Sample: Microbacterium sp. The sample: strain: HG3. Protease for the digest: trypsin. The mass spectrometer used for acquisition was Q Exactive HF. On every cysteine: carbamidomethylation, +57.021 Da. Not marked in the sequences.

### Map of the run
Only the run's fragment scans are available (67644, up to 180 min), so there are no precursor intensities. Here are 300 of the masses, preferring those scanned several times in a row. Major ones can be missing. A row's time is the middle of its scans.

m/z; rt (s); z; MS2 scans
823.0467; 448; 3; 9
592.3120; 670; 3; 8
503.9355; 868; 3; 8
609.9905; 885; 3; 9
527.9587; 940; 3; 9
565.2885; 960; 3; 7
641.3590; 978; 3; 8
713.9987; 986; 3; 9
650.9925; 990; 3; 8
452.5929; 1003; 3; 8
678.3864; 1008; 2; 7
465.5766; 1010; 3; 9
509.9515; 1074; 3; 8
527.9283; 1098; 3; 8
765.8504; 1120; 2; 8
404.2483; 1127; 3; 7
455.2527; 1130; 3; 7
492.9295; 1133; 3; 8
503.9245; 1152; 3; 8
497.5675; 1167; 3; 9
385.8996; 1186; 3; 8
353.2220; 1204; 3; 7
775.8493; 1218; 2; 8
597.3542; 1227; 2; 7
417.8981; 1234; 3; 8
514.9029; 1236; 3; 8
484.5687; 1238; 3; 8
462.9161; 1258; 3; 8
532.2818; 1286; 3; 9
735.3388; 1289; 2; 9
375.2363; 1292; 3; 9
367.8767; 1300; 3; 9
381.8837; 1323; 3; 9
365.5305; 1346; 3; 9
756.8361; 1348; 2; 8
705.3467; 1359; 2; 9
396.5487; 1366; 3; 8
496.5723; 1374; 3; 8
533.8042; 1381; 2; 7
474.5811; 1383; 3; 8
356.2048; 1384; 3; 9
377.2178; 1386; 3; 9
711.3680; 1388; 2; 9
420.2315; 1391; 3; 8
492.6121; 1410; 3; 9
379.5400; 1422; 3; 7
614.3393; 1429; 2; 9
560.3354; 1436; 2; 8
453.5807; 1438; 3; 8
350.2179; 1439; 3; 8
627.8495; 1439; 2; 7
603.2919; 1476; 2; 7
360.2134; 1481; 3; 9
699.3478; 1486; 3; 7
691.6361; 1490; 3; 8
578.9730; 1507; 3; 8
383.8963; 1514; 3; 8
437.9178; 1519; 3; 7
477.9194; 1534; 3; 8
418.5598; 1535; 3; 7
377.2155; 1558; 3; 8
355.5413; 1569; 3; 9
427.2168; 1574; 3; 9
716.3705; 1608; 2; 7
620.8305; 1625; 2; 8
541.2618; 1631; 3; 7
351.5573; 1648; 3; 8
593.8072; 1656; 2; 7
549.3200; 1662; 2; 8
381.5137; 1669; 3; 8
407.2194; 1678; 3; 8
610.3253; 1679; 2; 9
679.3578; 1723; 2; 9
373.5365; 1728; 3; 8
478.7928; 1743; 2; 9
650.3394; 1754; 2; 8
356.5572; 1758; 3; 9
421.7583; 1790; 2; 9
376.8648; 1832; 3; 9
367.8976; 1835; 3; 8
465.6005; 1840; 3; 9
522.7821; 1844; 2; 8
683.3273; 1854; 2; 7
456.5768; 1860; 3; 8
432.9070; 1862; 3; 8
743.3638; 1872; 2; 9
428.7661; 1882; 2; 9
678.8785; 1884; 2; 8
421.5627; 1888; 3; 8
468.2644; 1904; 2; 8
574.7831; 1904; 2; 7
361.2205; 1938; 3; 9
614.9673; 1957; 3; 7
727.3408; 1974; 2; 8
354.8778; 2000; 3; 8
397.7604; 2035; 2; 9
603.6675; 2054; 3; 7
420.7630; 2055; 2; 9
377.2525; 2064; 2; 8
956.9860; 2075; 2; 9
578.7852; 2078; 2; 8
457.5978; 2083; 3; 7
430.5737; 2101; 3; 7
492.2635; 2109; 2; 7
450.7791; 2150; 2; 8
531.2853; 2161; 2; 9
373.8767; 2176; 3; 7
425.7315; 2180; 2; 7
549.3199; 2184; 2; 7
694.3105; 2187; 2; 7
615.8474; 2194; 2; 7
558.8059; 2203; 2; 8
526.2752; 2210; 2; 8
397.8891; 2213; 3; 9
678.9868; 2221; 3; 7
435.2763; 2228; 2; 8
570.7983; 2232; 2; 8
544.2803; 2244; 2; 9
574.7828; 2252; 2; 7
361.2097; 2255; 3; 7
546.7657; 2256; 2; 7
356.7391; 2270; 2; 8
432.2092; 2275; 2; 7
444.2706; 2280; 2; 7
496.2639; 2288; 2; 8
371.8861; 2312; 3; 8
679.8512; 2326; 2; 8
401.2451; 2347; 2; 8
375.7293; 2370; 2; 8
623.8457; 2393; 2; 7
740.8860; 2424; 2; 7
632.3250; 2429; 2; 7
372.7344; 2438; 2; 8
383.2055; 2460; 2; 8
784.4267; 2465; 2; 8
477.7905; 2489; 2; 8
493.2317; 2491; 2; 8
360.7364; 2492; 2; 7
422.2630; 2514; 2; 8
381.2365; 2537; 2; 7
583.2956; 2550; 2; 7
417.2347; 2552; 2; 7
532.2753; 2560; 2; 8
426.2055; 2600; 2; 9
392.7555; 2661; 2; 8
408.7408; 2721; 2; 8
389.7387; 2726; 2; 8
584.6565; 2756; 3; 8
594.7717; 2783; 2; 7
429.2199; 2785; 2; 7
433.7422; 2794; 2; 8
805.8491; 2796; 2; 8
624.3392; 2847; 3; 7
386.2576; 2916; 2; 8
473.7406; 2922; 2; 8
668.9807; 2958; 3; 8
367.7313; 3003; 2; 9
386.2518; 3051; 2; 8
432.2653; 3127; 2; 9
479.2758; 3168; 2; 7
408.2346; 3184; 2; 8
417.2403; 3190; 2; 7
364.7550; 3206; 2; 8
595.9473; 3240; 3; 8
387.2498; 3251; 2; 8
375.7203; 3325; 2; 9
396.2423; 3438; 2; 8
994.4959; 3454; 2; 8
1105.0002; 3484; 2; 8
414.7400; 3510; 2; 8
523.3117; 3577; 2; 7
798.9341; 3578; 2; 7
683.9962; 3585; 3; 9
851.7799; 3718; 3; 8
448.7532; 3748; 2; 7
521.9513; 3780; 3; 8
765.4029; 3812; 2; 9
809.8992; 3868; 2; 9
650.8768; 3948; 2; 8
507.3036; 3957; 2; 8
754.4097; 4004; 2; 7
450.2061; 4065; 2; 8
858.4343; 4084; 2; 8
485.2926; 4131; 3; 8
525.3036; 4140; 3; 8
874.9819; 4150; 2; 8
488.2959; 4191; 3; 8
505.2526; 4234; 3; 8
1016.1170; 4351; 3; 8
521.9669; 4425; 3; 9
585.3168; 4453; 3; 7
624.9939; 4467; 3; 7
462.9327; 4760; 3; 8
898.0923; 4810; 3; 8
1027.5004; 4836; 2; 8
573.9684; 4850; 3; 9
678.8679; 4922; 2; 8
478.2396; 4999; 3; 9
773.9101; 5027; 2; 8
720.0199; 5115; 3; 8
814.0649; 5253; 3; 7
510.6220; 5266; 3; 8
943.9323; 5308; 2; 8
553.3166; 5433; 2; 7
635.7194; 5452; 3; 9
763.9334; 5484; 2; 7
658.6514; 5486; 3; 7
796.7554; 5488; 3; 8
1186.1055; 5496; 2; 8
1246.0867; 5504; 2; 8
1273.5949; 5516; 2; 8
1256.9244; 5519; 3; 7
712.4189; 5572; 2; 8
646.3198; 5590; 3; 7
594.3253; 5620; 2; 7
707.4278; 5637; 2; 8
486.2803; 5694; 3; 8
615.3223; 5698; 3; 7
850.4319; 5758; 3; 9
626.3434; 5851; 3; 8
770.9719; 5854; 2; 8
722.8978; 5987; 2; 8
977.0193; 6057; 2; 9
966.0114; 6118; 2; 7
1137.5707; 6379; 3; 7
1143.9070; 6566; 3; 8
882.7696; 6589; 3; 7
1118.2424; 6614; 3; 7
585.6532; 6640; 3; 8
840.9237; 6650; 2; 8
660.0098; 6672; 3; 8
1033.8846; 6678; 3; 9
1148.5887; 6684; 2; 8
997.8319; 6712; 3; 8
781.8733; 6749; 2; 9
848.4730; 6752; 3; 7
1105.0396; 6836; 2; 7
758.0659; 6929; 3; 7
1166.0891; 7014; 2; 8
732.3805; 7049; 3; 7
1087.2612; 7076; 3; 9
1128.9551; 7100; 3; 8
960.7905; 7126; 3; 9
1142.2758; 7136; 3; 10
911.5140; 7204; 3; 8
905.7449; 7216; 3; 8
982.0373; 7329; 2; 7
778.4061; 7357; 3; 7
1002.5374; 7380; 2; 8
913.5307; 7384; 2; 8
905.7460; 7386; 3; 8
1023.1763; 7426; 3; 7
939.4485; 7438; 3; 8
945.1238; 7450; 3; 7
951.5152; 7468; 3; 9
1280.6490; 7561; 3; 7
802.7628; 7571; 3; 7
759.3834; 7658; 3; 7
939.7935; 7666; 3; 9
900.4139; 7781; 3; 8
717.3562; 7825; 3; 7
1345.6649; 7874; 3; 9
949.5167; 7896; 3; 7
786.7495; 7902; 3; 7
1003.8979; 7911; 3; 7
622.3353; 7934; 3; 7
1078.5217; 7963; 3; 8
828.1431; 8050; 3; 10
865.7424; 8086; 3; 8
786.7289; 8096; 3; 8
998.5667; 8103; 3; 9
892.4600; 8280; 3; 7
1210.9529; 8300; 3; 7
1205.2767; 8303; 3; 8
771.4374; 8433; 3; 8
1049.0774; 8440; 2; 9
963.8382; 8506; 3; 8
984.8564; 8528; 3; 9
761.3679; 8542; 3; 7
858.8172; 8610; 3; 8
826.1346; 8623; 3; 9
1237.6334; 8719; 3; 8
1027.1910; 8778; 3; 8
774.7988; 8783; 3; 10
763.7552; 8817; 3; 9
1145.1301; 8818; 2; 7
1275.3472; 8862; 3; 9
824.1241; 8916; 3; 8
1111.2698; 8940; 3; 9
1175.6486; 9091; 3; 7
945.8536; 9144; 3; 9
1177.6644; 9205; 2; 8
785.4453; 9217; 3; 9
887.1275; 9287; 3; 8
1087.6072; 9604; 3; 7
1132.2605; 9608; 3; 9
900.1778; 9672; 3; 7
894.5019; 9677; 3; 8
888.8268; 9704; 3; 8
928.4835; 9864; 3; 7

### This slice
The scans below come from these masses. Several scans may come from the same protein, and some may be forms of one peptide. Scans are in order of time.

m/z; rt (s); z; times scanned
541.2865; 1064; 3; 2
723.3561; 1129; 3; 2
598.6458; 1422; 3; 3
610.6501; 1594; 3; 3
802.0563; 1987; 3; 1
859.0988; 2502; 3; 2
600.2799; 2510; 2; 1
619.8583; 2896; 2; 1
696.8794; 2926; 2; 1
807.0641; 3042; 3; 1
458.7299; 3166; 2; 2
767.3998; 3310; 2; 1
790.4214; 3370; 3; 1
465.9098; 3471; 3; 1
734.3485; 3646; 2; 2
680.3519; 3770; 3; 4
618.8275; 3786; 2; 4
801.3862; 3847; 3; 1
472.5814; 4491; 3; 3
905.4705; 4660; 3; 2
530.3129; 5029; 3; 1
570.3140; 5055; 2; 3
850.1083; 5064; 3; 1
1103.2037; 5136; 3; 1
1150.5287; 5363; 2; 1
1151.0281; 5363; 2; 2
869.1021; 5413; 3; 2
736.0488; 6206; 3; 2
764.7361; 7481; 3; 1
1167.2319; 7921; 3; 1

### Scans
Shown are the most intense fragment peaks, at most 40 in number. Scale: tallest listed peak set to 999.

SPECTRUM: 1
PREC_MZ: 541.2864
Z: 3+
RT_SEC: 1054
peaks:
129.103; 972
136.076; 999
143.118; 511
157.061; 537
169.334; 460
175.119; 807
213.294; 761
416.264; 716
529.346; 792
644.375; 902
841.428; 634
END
Fragment annotation:
- y1 +R, 175.119
- y4 +LAG, 416.264
- y5 +L, 529.346
- y6 +D, 644.375
- b7, 841.428
- a2, 143.118
Top candidate: GLREEQQHDLLAGR - probable, 90%
From: Acyl-CoA dehydrogenase family protein (NMQ05_02420, A0ACD4B7T6, Microbacterium maritypicum)

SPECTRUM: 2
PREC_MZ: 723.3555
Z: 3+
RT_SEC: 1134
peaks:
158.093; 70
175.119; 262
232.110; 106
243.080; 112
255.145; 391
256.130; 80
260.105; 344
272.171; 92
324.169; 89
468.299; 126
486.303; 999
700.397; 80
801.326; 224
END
Fragment annotation:
- y1 +R, 175.119
- y2 +P, 272.171
- y4 +LT, 486.303
- y6 +VD, 700.397
- b2 +VC, 260.105
- b8, 801.326
- y1-NH3, 158.093
- y2-NH3, 255.145
- a2, 232.110
Top candidate: VCSQGGPDRPREEVDLTPR - probable, 90%

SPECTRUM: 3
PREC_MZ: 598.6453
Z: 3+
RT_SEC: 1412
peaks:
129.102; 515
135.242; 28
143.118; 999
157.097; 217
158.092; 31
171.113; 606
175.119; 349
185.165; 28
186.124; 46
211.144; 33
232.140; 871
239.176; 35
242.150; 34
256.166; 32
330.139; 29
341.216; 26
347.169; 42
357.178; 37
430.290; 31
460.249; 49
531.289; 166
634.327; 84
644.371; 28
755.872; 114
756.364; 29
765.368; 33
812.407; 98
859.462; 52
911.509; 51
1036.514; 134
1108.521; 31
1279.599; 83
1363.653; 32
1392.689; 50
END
Fragment annotation:
- y1 +R, 175.119
- y2 +G, 232.140
- y3 +D, 347.169
- y4 +I, 460.249
- y5 +A, 531.289
- y6 +I, 644.371
- y9 +GGT, 859.462
- y12²⁺ +HRD, 634.327
- y15²⁺ +GAD, 755.872
- y16²⁺ +I, 812.407
- b2 +AV, 171.113
- b4 +IG, 341.216
- y1-NH3, 158.092
- y3-NH3, 330.139
- a2, 143.118
- internal IGA, 242.150
- internal IGAD, 357.178
Top candidate: AVIGADHRDGGTIAIDGR - secure, 99%

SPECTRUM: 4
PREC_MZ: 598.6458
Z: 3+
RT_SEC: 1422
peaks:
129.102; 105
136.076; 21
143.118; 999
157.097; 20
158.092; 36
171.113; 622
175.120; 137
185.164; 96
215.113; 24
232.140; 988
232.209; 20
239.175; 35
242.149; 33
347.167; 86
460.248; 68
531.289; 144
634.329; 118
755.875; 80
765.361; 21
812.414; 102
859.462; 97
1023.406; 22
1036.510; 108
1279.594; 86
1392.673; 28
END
The same precursor as scan 3 and at about the same time. Shared peaks include scan 3's y2, y3, y4, y5, y9, y12²⁺, y15²⁺ and y16²⁺.
Fragment annotation:
- y1 +R, 175.120
- y2 +G, 232.140
- y3 +D, 347.167
- y4 +I, 460.248
- y5 +A, 531.289
- y9, 859.462
- y12²⁺ +HRD, 634.329
- y15²⁺ +GAD, 755.875
- y16²⁺ +I, 812.414
- b2 +AV, 171.113
- y1-NH3, 158.092
- y2-NH3, 215.113
- a2, 143.118
- internal IGA, 242.149
Top candidate: AVIGADHRDGGTIAIDGR - secure, 99%

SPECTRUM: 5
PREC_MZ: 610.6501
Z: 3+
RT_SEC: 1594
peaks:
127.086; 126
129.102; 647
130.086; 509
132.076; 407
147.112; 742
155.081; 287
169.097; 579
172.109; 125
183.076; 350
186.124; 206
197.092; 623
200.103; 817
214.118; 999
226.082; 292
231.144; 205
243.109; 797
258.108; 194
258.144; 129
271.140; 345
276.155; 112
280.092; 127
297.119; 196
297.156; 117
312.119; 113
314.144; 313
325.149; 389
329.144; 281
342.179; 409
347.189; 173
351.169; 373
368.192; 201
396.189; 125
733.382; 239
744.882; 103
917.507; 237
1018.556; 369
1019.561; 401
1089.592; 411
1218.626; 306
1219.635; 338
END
Fragment annotation:
- y1 +K, 147.112
- y2 +E, 276.155
- y3 +A, 347.189
- y6 +RTE, 733.382
- y8 +AI, 917.507
- y9 +T, 1018.556
- y10 +A, 1089.592
- y11 +E, 1218.626
- y14²⁺ +AAQ, 744.882
- b2 +VN, 214.118
- b3 +Q, 342.179
- y1-H2O, 129.102
- y1-NH3, 130.086
- y2-H2O, 258.144
- b2-NH3, 197.092
- b3-NH3, 325.149
- b4-NH3, 396.189
- a2, 186.124
- internal QA-CO, 172.109
- internal QA, 200.103
- internal NQ, 243.109
- internal QE, 258.108
- internal QAA, 271.140
- internal NQA, 314.144
- internal AQE, 329.144
- y9 iso1, 1019.561
- y11 iso1, 1219.635
Top candidate: VNQAAQEATAIRTEAEK - secure, 99%
From: Cell division initiation protein (NMQ05_02775, A0ACD4B890, Microbacterium maritypicum)

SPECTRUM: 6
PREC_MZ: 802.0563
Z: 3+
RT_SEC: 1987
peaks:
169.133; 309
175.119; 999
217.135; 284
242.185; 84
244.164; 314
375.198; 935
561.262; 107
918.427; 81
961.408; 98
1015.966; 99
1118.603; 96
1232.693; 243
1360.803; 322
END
Fragment annotation:
- y1 +R, 175.119
- y3 +AE, 375.198
- y5 +AD, 561.262
- b8, 918.427
- a2, 217.135
Top candidate: LMTSAREEVAAQRAEAEADAER - uncertain, 60%
From: Cell division initiation protein (NMQ05_02775, A0ACD4B890, Microbacterium maritypicum), if the peptide is right

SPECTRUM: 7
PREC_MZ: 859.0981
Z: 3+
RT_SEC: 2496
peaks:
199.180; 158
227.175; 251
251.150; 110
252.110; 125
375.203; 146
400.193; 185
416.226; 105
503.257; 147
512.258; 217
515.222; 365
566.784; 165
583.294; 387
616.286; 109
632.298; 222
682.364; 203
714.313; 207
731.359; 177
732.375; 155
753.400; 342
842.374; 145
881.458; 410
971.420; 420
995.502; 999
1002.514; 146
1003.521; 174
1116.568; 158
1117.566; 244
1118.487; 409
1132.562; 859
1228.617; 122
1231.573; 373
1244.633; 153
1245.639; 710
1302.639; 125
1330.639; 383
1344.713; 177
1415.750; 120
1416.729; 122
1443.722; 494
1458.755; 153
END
Fragment annotation:
- y3 +AER, 375.203
- y4 +H, 512.258
- y5 +A, 583.294
- y6 +V, 682.364
- y7 +A, 753.400
- y8 +Q, 881.458
- y9 +N, 995.502
- y10 +H, 1132.562
- y10²⁺, 566.784
- y11 +L, 1245.639
- y12 +V, 1344.713
- b3 +RQD, 400.193
- b4 +D, 515.222
- b6 +AQ, 714.313
- b7 +Q, 842.374
- b8 +E, 971.420
- b9 +F, 1118.487
- b10 +L, 1231.573
- b10²⁺, 616.286
- b11 +V, 1330.639
- b12 +L, 1443.722
- y11-NH3, 1228.617
- a11, 1302.639
- internal LH, 251.150
- internal HN, 252.110
Top candidate: RQDDAQQEFLVLHNQAVAHAER - secure, 99%
From: Cell division initiation protein (NMQ05_02775, A0ACD4B890, Microbacterium maritypicum)
Probably co-isolated: LIVM(ox)QNGTIVESGPSR, charge 2, m/z 858.96; its peaks: b2 227.175, y4 416.226, y5 503.257, y6 632.298, y10 1002.514, y11 1116.568

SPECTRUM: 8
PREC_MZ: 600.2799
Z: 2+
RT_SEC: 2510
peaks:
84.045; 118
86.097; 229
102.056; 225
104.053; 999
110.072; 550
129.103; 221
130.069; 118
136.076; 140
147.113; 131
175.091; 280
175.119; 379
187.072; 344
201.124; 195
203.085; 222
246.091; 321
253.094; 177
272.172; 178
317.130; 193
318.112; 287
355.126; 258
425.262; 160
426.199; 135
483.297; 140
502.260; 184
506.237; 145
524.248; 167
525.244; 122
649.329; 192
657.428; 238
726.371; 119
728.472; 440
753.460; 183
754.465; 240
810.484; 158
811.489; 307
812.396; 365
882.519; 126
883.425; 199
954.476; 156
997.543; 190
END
Fragment annotation:
- y1 +R, 175.119
- y4 +PTE, 502.260
- y5 +F, 649.329
- y6 +Y, 812.396
- y7 +A, 883.425
- y8 +A, 954.476
- b2 +MN, 246.091
- b3 +A, 317.130
- Imm-E-H2O, 84.045
- Imm-E, 102.056
- Imm-M, 104.053
- Imm-Y, 136.076
Top candidate: MNAAYFPTER - secure, 99%
From: Aspartate carbamoyltransferase catalytic subunit (NMQ05_08820, A0ACD4BAG2, Microbacterium maritypicum)

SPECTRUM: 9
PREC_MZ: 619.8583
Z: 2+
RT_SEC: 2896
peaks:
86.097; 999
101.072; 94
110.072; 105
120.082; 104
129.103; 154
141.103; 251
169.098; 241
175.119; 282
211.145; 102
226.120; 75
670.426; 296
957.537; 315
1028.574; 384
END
Fragment annotation:
- y1 +R, 175.119
- y6, 670.426
- y9 +GTE, 957.537
- y10 +A, 1028.574
- b2 +IP, 211.145
- internal PA-CO, 141.103
- internal PA, 169.098
- internal PAG, 226.120
- Imm-L/I, 86.097
Top candidate: IPAGTEPTLALR - probable, 90%
From: DUF917 domain-containing protein (NMQ05_03460, A0ACD4B810, Microbacterium maritypicum)

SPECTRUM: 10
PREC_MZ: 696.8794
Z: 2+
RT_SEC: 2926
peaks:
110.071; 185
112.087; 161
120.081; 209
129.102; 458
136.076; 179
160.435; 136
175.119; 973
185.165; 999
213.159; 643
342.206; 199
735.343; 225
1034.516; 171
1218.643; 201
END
Fragment annotation:
- y1 +R, 175.119
- b2 +VL, 213.159
- b3 +E, 342.206
- b10, 1218.643
- y8-NH3, 1034.516
- a2, 185.165
- Imm-R-NH3, 112.087
- Imm-F, 120.081
Top candidate: VLEFEETLTRR - probable, 90%
From: Cell division initiation protein (NMQ05_02775, A0ACD4B890, Microbacterium maritypicum)

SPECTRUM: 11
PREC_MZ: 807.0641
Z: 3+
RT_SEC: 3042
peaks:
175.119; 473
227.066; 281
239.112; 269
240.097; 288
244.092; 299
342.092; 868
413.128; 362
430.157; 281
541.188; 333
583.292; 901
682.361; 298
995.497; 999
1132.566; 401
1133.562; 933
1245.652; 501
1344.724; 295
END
Compared with scan 7, this peptide measures about 156.10 Da lighter. Recurring here: scan 7's y5, y6, y9, y10, y11 and y12. Shifted by that mass: that scan's b3 to 244.092 (b2 here).
Fragment annotation:
- y1 +R, 175.119
- y5, 583.292
- y6 +V, 682.361
- y9 +NQA, 995.497
- y10 +H, 1132.566
- y11 +L, 1245.652
- y12 +V, 1344.724
- b2 +QD, 244.092
- b4 +DA, 430.157
- b2-NH3, 227.066
- b3-NH3, 342.092
- b4-NH3, 413.128
- b5-NH3, 541.188
Top candidate: QDDAQQEFLVLHNQAVAHAER - probable, 90%
From: Cell division initiation protein (NMQ05_02775, A0ACD4B890, Microbacterium maritypicum)

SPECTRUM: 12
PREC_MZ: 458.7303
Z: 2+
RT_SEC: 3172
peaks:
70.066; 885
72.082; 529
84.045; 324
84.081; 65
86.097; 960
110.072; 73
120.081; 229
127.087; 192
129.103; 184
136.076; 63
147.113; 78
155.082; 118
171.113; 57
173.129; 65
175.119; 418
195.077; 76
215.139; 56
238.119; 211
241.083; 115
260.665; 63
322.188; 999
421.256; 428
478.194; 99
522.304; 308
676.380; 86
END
Fragment annotation:
- y1 +R, 175.119
- y2 +F, 322.188
- y3 +V, 421.256
- y4 +T, 522.304
- y6 +GP, 676.380
- b2 +(pyro)-QE, 241.083
- b5-H2O, 478.194
- a1, 84.045
- internal GP-CO, 127.087
- internal GP, 155.082
- Imm-P, 70.066
- Imm-V, 72.082
- Imm-F, 120.081
Top candidate: (pyro)-QEGPTVFR - secure, 99%
From: Ketoacyl-ACP synthase III (NMQ05_08235, A0ACD4BAV6, Microbacterium maritypicum)

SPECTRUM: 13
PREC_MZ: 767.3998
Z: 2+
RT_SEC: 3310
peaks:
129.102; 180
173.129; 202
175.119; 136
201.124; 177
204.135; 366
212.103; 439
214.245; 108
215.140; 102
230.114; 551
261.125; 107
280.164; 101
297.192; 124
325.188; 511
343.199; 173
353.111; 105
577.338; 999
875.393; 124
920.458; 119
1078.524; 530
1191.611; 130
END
Fragment annotation:
- y2 +GK, 204.135
- y5 +PYI, 577.338
- y10, 920.458
- y12 +GT, 1078.524
- y13 +L, 1191.611
- b3 +GAT, 230.114
- b4 +L, 343.199
- y1-H2O, 129.102
- b3-H2O, 212.103
- b4-H2O, 325.188
- internal TL, 215.140
- internal PY, 261.125
Top candidate: GATLLGTGGGGDPYIGK - probable, 90%
From: DUF917 domain-containing protein (NMQ05_03460, A0ACD4B810, Microbacterium maritypicum)

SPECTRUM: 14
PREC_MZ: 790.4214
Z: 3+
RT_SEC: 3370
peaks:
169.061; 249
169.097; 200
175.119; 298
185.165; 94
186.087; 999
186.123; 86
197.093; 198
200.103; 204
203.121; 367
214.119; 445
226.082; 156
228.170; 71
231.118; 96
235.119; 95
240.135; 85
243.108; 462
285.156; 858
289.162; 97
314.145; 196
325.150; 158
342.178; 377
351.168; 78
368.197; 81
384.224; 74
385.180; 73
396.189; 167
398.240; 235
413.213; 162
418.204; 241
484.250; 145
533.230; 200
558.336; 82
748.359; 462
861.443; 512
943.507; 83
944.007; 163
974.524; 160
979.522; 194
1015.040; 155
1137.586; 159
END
Fragment annotation:
- y1 +R, 175.119
- y6, 558.336
- y18²⁺, 943.507
- b2 +VN, 214.119
- b3 +Q, 342.178
- b4 +A, 413.213
- b5 +A, 484.250
- b2-NH3, 197.093
- b3-NH3, 325.150
- b4-NH3, 396.189
- a2, 186.123
- internal GAA, 200.103
- internal NQA, 314.145
- internal NQAA, 385.180
- y18²⁺ iso1, 944.007
Top candidate: VNQAAQEATAIRTEAEKGAAALR - probable, 90%
From: Cell division initiation protein (NMQ05_02775, A0ACD4B890, Microbacterium maritypicum)

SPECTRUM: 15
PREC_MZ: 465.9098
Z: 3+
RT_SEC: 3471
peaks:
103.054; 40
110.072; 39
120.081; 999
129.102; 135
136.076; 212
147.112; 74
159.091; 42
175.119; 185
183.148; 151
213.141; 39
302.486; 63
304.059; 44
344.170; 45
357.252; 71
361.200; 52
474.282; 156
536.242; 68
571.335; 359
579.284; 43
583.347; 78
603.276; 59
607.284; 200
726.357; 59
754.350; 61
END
Fragment annotation:
- y1 +R, 175.119
- y2 +W, 361.200
- y3 +I, 474.282
- y4 +P, 571.335
- b4, 536.242
- b5 +A, 607.284
- b6 +F, 754.350
- y2-NH3, 344.170
- a5, 579.284
- a6, 726.357
- Imm-F, 120.081
- Imm-Y, 136.076
- Imm-W, 159.091
Top candidate: RSYEAFAPIWR - secure, 99%

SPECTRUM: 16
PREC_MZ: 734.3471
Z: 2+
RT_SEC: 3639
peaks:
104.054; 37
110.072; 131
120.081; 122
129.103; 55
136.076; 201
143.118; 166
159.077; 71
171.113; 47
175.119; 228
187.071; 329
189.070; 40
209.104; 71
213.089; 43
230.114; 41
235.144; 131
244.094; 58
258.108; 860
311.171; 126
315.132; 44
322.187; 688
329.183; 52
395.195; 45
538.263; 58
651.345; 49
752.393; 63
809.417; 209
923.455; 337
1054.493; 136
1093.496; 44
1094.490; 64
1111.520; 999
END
Fragment annotation:
- y1 +R, 175.119
- y2 +F, 322.187
- y4 +TD, 538.263
- y5 +L, 651.345
- y6 +T, 752.393
- y7 +G, 809.417
- y8 +N, 923.455
- y9 +M, 1054.493
- y10 +G, 1111.520
- b2 +AD, 187.071
- b3 +A, 258.108
- y10-NH3, 1094.490
- a2, 159.077
- a3, 230.114
- internal AV-CO, 143.118
- internal AV, 171.113
- internal GM, 189.070
- Imm-M, 104.054
- Imm-F, 120.081
Top candidate: ADAVGMNGTLTDFR - secure, 99%
From: Ketoacyl-ACP synthase III (NMQ05_08235, A0ACD4BAV6, Microbacterium maritypicum)

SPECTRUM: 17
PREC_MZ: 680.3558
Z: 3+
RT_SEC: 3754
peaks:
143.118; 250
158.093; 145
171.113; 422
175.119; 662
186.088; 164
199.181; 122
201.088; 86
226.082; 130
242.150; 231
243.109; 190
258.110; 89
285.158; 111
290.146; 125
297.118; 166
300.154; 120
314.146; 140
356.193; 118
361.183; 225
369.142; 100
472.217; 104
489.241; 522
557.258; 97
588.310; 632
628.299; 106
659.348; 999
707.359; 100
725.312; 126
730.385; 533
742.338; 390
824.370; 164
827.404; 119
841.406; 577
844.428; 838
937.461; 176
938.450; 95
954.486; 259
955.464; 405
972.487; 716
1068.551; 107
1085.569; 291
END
Fragment annotation:
- y1 +R, 175.119
- y2 +D, 290.146
- y3 +A, 361.183
- y4 +Q, 489.241
- y5 +V, 588.310
- y6 +A, 659.348
- y7 +A, 730.385
- y8 +N, 844.428
- y9 +Q, 972.487
- y10 +I, 1085.569
- b2 +VA, 171.113
- b3 +E, 300.154
- b5 +EQ, 557.258
- b6 +A, 628.299
- b7 +N, 742.338
- b8 +V, 841.406
- b9 +L, 954.486
- y1-NH3, 158.093
- y4-NH3, 472.217
- y8-NH3, 827.404
- y9-NH3, 955.464
- y10-NH3, 1068.551
- b7-NH3, 725.312
- b9-NH3, 937.461
- a2, 143.118
- internal AN, 186.088
- internal AE, 201.088
- internal IQ, 242.150
- internal QN, 243.109
- internal EQ, 258.110
- internal ANV, 285.158
- internal QAN, 314.146
- internal IQN, 356.193
Top candidate: VAEEQANVLIQNAAVQADR - secure, 99%
From: Cell division initiation protein (NMQ05_02775, A0ACD4B890, Microbacterium maritypicum)

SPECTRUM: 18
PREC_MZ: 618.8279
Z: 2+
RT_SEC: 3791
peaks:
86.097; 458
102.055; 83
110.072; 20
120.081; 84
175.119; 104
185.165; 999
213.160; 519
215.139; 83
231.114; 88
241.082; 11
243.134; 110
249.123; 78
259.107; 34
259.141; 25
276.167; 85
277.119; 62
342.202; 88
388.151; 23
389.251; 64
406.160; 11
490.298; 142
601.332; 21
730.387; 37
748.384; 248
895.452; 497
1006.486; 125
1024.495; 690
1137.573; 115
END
Against scan 10, the neutral mass is about 156.10 Da lighter. Shared peaks include scan 10's b2, b3 and y1.
Fragment annotation:
- y1 +R, 175.119
- y2 +T, 276.167
- y3 +L, 389.251
- y4 +T, 490.298
- y6 +EE, 748.384
- y7 +F, 895.452
- y8 +E, 1024.495
- y9 +L, 1137.573
- b2 +VL, 213.160
- b3 +E, 342.202
- y2-NH3, 259.141
- y5-H2O, 601.332
- y8-H2O, 1006.486
- a2, 185.165
- internal TL, 215.139
- internal LE, 243.134
- internal EF-CO, 249.123
- internal EF-H2O, 259.107
- internal EF, 277.119
- internal EFE-H2O, 388.151
- internal EFE, 406.160
- Imm-L/I, 86.097
- Imm-E, 102.055
- Imm-F, 120.081
Top candidate: VLEFEETLTR - secure, 99%
From: Cell division initiation protein (NMQ05_02775, A0ACD4B890, Microbacterium maritypicum)

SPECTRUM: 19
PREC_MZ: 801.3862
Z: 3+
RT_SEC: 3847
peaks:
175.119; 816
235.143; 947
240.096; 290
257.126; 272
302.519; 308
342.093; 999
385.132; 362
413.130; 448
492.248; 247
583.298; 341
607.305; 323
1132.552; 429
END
Relative to scan 11, this peptide measures about 17.03 Da lighter. Recurring here: scan 11's y1, y5 and y10. Shifted by that mass: that scan's b4 to 413.130.
Fragment annotation:
- y1 +R, 175.119
- y5, 583.298
- y10, 1132.552
- b3 +(pyro)-QDD, 342.093
- b4 +A, 413.130
- a4, 385.132
- internal QQ, 257.126
Top candidate: (pyro)-QDDAQQEFLVLHNQAVAHAER - probable, 90%
From: Cell division initiation protein (NMQ05_02775, A0ACD4B890, Microbacterium maritypicum)

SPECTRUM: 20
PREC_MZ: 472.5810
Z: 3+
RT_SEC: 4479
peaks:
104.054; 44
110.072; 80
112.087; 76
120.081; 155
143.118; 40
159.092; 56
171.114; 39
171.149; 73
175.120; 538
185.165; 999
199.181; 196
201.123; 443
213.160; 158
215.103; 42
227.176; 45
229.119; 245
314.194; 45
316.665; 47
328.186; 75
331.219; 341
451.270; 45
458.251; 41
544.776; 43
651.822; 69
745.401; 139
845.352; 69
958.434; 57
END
Fragment annotation:
- y1 +R, 175.120
- y2 +R, 331.219
- y4²⁺ +WD, 316.665
- y8²⁺, 544.776
- y10²⁺ +VD, 651.822
- b2 +IV, 213.160
- b3 +D, 328.186
- y2-NH3, 314.194
- y6-NH3, 845.352
- y7-NH3, 958.434
- a2, 185.165
- internal LL-CO, 199.181
- internal DL-CO, 201.123
- internal VD, 215.103
- internal LL, 227.176
- internal DL, 229.119
- Imm-R-NH3, 112.087
- Imm-W, 159.092
Top candidate: IVDLLDDWDRR - secure, 99%
From: SGNH/GDSL hydrolase family protein (F6W70_16070, A0AAD3WZN1, Microbacterium maritypicum)

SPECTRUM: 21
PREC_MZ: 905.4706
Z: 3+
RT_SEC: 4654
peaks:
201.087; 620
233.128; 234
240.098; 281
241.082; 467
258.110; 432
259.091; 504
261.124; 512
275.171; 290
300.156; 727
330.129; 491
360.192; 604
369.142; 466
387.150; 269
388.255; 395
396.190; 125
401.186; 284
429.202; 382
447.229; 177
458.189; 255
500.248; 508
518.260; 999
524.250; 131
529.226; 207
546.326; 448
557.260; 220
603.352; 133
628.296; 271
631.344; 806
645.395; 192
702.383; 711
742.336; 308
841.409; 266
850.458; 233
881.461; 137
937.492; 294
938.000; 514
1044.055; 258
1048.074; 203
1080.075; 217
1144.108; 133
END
Compared with scan 17, this peptide measures about 675.34 Da heavier. The peaks in common include scan 17's b3, b5, b6, b7 and b8. Shifted by that mass: that scan's y1 to 850.458 (y7 here).
Fragment annotation:
- y7, 850.458
- y17²⁺, 937.492
- y19²⁺ +NV, 1044.055
- b3 +VAE, 300.156
- b4 +E, 429.202
- b5 +Q, 557.260
- b6 +A, 628.296
- b7 +N, 742.336
- b8 +V, 841.409
- internal AEE, 330.129
- internal EEQ-H2O, 369.142
- internal EEQ, 387.150
- internal AEEQ, 458.189
- y17²⁺ iso1, 938.000
Top candidate: VAEEQANVLIQNAAVQADRLM(ox)TSAR - probable, 90%
From: Cell division initiation protein (NMQ05_02775, A0ACD4B890, Microbacterium maritypicum)

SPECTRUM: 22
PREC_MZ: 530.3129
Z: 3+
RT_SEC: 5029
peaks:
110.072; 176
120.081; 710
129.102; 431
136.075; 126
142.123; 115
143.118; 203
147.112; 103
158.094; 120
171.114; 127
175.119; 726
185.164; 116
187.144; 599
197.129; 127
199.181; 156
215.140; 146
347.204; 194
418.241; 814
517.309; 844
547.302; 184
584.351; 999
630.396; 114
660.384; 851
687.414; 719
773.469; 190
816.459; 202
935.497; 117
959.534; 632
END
Fragment annotation:
- y1 +R, 175.119
- y3 +TA, 347.204
- y4 +A, 418.241
- y5 +V, 517.309
- y6 +L, 630.396
- y7 +G, 687.414
- y8 +E, 816.459
- b5, 547.302
- b6 +L, 660.384
- b7 +L, 773.469
- b9 +EG, 959.534
- y1-NH3, 158.094
- internal GL-CO, 143.118
- internal GL, 171.114
- Imm-F, 120.081
Top candidate: ARTFALLEGLVATAR - secure, 99%
From: SGNH/GDSL hydrolase family protein (F6W70_16070, A0AAD3WZN1, Microbacterium maritypicum)

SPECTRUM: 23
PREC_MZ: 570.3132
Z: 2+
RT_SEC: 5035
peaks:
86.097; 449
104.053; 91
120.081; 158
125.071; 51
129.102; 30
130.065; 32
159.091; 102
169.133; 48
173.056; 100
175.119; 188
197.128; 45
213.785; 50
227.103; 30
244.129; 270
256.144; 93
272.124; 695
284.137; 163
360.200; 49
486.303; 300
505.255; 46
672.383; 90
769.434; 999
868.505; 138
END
Fragment annotation:
- y1 +R, 175.119
- y4 +PTL, 486.303
- y5 +W, 672.383
- y6 +P, 769.434
- y7 +V, 868.505
- b2 +DG, 173.056
- b3 +V, 272.124
- a3, 244.129
- internal VP-CO, 169.133
- internal VP, 197.128
- internal PW-CO, 256.144
- internal PW, 284.137
- Imm-L/I, 86.097
- Imm-W, 159.091
Top candidate: DGVVPWPTLR - secure, 99%
From: Ketoacyl-ACP synthase III (NMQ05_08235, A0ACD4BAV6, Microbacterium maritypicum)

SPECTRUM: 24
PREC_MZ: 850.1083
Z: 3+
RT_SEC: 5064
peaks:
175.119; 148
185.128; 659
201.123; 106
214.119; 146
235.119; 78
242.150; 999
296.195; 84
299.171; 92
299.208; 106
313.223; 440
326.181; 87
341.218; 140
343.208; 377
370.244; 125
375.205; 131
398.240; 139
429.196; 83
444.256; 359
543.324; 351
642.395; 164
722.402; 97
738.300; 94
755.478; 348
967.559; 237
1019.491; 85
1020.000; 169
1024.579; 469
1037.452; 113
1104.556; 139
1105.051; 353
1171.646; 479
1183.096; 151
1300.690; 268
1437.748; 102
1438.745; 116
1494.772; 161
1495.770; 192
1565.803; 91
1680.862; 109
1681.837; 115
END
Fragment annotation:
- y1 +R, 175.119
- y3 +PA, 343.208
- y4 +T, 444.256
- y5 +V, 543.324
- y6 +V, 642.395
- y7 +L, 755.478
- y9 +PD, 967.559
- y10 +G, 1024.579
- y11 +F, 1171.646
- y12 +E, 1300.690
- y13 +H, 1437.748
- y14 +G, 1494.772
- y15 +A, 1565.803
- y19²⁺, 1019.491
- y21²⁺ +GI, 1104.556
- b2 +AL, 185.128
- b3 +G, 242.150
- b4 +V, 341.218
- b5 +G, 398.240
- y3-NH3, 326.181
- y4-NH3²⁺, 214.119
- a4, 313.223
- a5, 370.244
- internal VT, 201.123
- internal GIEE, 429.196
- y19²⁺ iso1, 1020.000
- y21²⁺ iso1, 1105.051
- y13 iso1, 1438.745
- y14 iso1, 1495.770
Top candidate: ALGVGIEEVDAGHEFGPDLVVTPAR - secure, 99%

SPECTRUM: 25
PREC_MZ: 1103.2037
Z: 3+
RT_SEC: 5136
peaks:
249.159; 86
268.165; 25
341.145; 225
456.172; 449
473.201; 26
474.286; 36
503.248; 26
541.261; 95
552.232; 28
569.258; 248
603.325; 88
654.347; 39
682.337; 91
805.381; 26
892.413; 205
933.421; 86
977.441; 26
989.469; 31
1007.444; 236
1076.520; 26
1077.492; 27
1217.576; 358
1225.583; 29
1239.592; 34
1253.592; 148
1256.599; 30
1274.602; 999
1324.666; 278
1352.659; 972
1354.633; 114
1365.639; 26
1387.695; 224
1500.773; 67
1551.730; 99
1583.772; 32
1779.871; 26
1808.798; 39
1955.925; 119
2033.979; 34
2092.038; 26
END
Fragment annotation:
- y3 +WIR, 474.286
- y4 +E, 603.325
- y6 +SD, 805.381
- y7 +S, 892.413
- y8 +D, 1007.444
- y10 +PI, 1217.576
- y11 +G, 1274.602
- y12 +I, 1387.695
- y13 +L, 1500.773
- y17, 1955.925
- b12, 1253.592
- b13 +V, 1352.659
- b19, 2033.979
- y11-H2O, 1256.599
- a2, 249.159
- a13, 1324.666
- internal AVP, 268.165
- internal PNE, 341.145
- internal PNED, 456.172
- internal PNEDL, 569.258
- internal PNEDLI, 682.337
Top candidate: IYSYGAARGENAVPNEDLIGPIDSSDEWIR - probable, 90%
From: Ketoacyl-ACP synthase III (NMQ05_08235, A0ACD4BAV6, Microbacterium maritypicum)

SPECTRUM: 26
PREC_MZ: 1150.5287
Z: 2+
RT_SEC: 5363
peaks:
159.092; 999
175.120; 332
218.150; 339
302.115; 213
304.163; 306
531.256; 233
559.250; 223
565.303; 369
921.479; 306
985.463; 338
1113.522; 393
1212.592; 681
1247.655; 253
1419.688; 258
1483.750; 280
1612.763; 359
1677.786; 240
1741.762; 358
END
Fragment annotation:
- y2 +AK, 218.150
- y5 +SM(ox)I, 565.303
- y9, 985.463
- y10 +Q, 1113.522
- y11 +V, 1212.592
- y15, 1612.763
- b2 +WD, 302.115
- b5 +SGI, 559.250
- y12-CH4SO, 1247.655
- y16-CH4SO, 1677.786
- a5, 531.256
- Imm-W, 159.092
Top candidate: WDSGIEEGDVVQSAFDSM(ox)IAK - probable, 90%

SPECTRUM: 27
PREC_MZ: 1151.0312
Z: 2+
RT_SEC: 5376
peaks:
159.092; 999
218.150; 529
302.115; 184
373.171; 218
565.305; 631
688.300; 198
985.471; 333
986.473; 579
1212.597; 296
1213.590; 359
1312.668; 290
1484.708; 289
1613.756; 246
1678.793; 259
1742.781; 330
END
Compared with scan 26, this peptide measures about 1.00 Da heavier. Recurring here: that scan's b2, y2, y5 and y9. Shifted by that mass: that scan's y11 to 1213.590, y15 to 1613.756.
Fragment annotation:
- y2 +AK, 218.150
- y5 +SM(ox)I, 565.305
- y9, 985.471
- y11 +VQ(deam), 1213.590
- y12 +V, 1312.668
- y14 +GD, 1484.708
- y15 +E, 1613.756
- y16 +E, 1742.781
- b2 +WD, 302.115
- b6, 688.300
- y16-CH4SO, 1678.793
- internal DSGI, 373.171
- Imm-W, 159.092
Top candidate: WDSGIEEGDVVQ(deam)SAFDSM(ox)IAK - favoured, 80% / WDSGIEEGDVVQSAFDSM(ox)IAK via the M+1 peak - outside chance, 10%

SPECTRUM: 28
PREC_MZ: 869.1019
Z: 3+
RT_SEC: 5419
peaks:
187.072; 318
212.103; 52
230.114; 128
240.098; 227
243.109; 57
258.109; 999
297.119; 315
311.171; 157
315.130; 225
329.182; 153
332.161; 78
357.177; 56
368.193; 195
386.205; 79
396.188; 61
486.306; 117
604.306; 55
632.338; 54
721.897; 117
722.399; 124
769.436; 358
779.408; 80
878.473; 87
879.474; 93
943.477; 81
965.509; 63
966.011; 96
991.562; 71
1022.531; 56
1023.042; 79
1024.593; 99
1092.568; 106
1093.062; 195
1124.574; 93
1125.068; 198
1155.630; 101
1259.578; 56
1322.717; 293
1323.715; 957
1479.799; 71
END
Fragment annotation:
- y4, 486.306
- y6 +PW, 769.436
- y9 +GVV, 1024.593
- y12²⁺ +FRD, 721.897
- y13²⁺ +D, 779.408
- y17²⁺, 965.509
- y18²⁺ +N, 1022.531
- y20²⁺ +GM(ox), 1124.574
- b2 +AD, 187.072
- b3 +A, 258.109
- b4 +V, 357.177
- y20-CH4SO²⁺, 1092.568
- b3-H2O, 240.098
- b5-H2O, 396.188
- a3, 230.114
- a4, 329.182
- internal NGTL, 386.205
- y12²⁺ iso1, 722.399
- y17²⁺ iso1, 966.011
- y20-CH4SO²⁺ iso1, 1093.062
- y20²⁺ iso1, 1125.068
Top candidate: ADAVGM(ox)NGTLTDFRDGVVPWPTLR via the M+1 peak - favoured, 80% / ADAVGM(ox)N(deam)GTLTDFRDGVVPWPTLR - outside chance, 10%
From: Ketoacyl-ACP synthase III (NMQ05_08235, A0ACD4BAV6, Microbacterium maritypicum)

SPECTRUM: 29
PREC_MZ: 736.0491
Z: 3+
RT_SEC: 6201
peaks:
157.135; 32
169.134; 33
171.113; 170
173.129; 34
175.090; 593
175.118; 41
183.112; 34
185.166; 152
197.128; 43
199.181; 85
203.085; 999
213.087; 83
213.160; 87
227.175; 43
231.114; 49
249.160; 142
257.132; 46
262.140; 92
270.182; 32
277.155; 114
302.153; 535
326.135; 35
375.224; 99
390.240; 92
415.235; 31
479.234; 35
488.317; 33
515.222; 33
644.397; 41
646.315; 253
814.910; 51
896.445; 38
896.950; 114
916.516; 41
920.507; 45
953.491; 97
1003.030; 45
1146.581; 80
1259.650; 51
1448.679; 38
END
Fragment annotation:
- y6, 646.315
- y15²⁺, 814.910
- y16²⁺ +Y, 896.445
- b2 +MA, 203.085
- b3 +V, 302.153
- b4 +L, 415.235
- a2, 175.090
- internal AV, 171.113
- internal VL-CO, 185.166
- internal LL-CO, 199.181
- internal VL, 213.160
- internal LL, 227.175
- internal LY-CO, 249.160
- internal LY, 277.155
- internal LYL, 390.240
Top candidate: MAVLYLLLAGERDDERGGDL - probable, 90%
From: Aspartate carbamoyltransferase catalytic subunit (NMQ05_08820, A0ACD4BAG2, Microbacterium maritypicum)

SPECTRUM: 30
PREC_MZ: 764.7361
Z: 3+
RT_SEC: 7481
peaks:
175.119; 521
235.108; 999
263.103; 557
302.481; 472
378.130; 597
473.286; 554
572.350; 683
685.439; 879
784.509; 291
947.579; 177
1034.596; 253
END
Fragment annotation:
- y1 +R, 175.119
- y4 +AQV, 473.286
- y5 +V, 572.350
- y6 +L, 685.439
- y7 +V, 784.509
- y8 +Y, 947.579
- y9 +S, 1034.596
- b2 +DF, 263.103
- b3 +D, 378.130
- a2, 235.108
Top candidate: DFDAPGALAETGISYVLVAQVR - probable, 90%

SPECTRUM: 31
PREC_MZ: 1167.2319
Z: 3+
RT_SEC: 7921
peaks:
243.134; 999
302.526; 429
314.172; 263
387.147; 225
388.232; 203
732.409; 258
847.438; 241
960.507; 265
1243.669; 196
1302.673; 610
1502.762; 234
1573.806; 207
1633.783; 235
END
Fragment annotation:
- y6, 732.409
- y7 +D, 847.438
- y8 +I, 960.507
- y12, 1302.673
- y14 +AE, 1502.762
- y15 +A, 1573.806
- b2 +IE, 243.134
- b3 +A, 314.172
Top candidate: IEAGETFDVAETFGEAEKAAEGGEVIDLMEALR via the M+2 peak - probable, 90%

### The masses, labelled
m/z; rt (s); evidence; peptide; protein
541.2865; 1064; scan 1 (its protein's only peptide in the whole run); GLREEQQHDLLAGR; Acyl-CoA dehydrogenase family protein (A0ACD4B7T6) (rests on one peptide)
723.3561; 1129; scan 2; VCSQGGPDRPREEVDLTPR; -
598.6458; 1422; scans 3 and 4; AVIGADHRDGGTIAIDGR; -
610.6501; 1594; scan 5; VNQAAQEATAIRTEAEK; Cell division initiation protein (A0ACD4B890)
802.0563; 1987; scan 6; LMTSAREEVAAQRAEAEADAER (uncertain); Cell division initiation protein (A0ACD4B890), if the peptide is right
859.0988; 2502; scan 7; RQDDAQQEFLVLHNQAVAHAER; Cell division initiation protein (A0ACD4B890)
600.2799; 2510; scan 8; MNAAYFPTER; Aspartate carbamoyltransferase catalytic subunit (A0ACD4BAG2)
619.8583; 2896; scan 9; IPAGTEPTLALR; DUF917 domain-containing protein (A0ACD4B810)
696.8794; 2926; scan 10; VLEFEETLTRR; Cell division initiation protein (A0ACD4B890)
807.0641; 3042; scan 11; QDDAQQEFLVLHNQAVAHAER; Cell division initiation protein (A0ACD4B890)
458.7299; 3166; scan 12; (pyro)-QEGPTVFR; Ketoacyl-ACP synthase III (A0ACD4BAV6)
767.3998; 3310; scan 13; GATLLGTGGGGDPYIGK; DUF917 domain-containing protein (A0ACD4B810)
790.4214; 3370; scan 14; VNQAAQEATAIRTEAEKGAAALR; Cell division initiation protein (A0ACD4B890)
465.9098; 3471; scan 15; RSYEAFAPIWR; -
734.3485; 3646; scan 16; ADAVGMNGTLTDFR; Ketoacyl-ACP synthase III (A0ACD4BAV6)
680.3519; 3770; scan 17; VAEEQANVLIQNAAVQADR; Cell division initiation protein (A0ACD4B890)
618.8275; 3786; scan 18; VLEFEETLTR; Cell division initiation protein (A0ACD4B890)
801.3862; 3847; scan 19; (pyro)-QDDAQQEFLVLHNQAVAHAER; Cell division initiation protein (A0ACD4B890)
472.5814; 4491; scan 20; IVDLLDDWDRR; SGNH/GDSL hydrolase family protein (A0AAD3WZN1)
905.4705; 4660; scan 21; VAEEQANVLIQNAAVQADRLM(ox)TSAR; Cell division initiation protein (A0ACD4B890)
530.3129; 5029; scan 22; ARTFALLEGLVATAR; SGNH/GDSL hydrolase family protein (A0AAD3WZN1)
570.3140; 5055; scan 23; DGVVPWPTLR; Ketoacyl-ACP synthase III (A0ACD4BAV6)
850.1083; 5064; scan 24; ALGVGIEEVDAGHEFGPDLVVTPAR; -
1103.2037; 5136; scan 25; IYSYGAARGENAVPNEDLIGPIDSSDEWIR; Ketoacyl-ACP synthase III (A0ACD4BAV6)
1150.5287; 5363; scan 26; WDSGIEEGDVVQSAFDSM(ox)IAK; -
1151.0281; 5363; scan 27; WDSGIEEGDVVQ(deam)SAFDSM(ox)IAK (uncertain); -
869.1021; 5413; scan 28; ADAVGM(ox)NGTLTDFRDGVVPWPTLR via the M+1 peak (uncertain); Ketoacyl-ACP synthase III (A0ACD4BAV6)
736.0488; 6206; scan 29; MAVLYLLLAGERDDERGGDL; Aspartate carbamoyltransferase catalytic subunit (A0ACD4BAG2)
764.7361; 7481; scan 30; DFDAPGALAETGISYVLVAQVR; -
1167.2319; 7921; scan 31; IEAGETFDVAETFGEAEKAAEGGEVIDLMEALR via the M+2 peak; -

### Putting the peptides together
- Scans 5, 7, 10, 11, 14, 17, 18, 19 and 21: 8 peptides of Cell division initiation protein (NMQ05_02775, A0ACD4B890, Microbacterium maritypicum). These scans cover residues 137-161, 215-237 and 262-293 of its 467 residues. Scan 6 may belong here too.
- Scans 8 and 29: 2 peptides of Aspartate carbamoyltransferase catalytic subunit (NMQ05_08820, A0ACD4BAG2, Microbacterium maritypicum). These scans cover residues 235-244 and 302-321 of its 321 residues.
- Scans 9 and 13: 2 peptides of DUF917 domain-containing protein (NMQ05_03460, A0ACD4B810, Microbacterium maritypicum). These scans cover residues 16-32 and 74-85 of its 372 residues.
- Scans 12, 16, 23, 25 and 28: 5 peptides of Ketoacyl-ACP synthase III (NMQ05_08235, A0ACD4BAV6, Microbacterium maritypicum). These scans cover residues 16-45 and 197-228 of its 333 residues.
- Scans 20 and 22: 2 peptides of SGNH/GDSL hydrolase family protein (F6W70_16070, A0AAD3WZN1, Microbacterium maritypicum). These scans cover residues 80-90 and 228-242 of its 245 residues.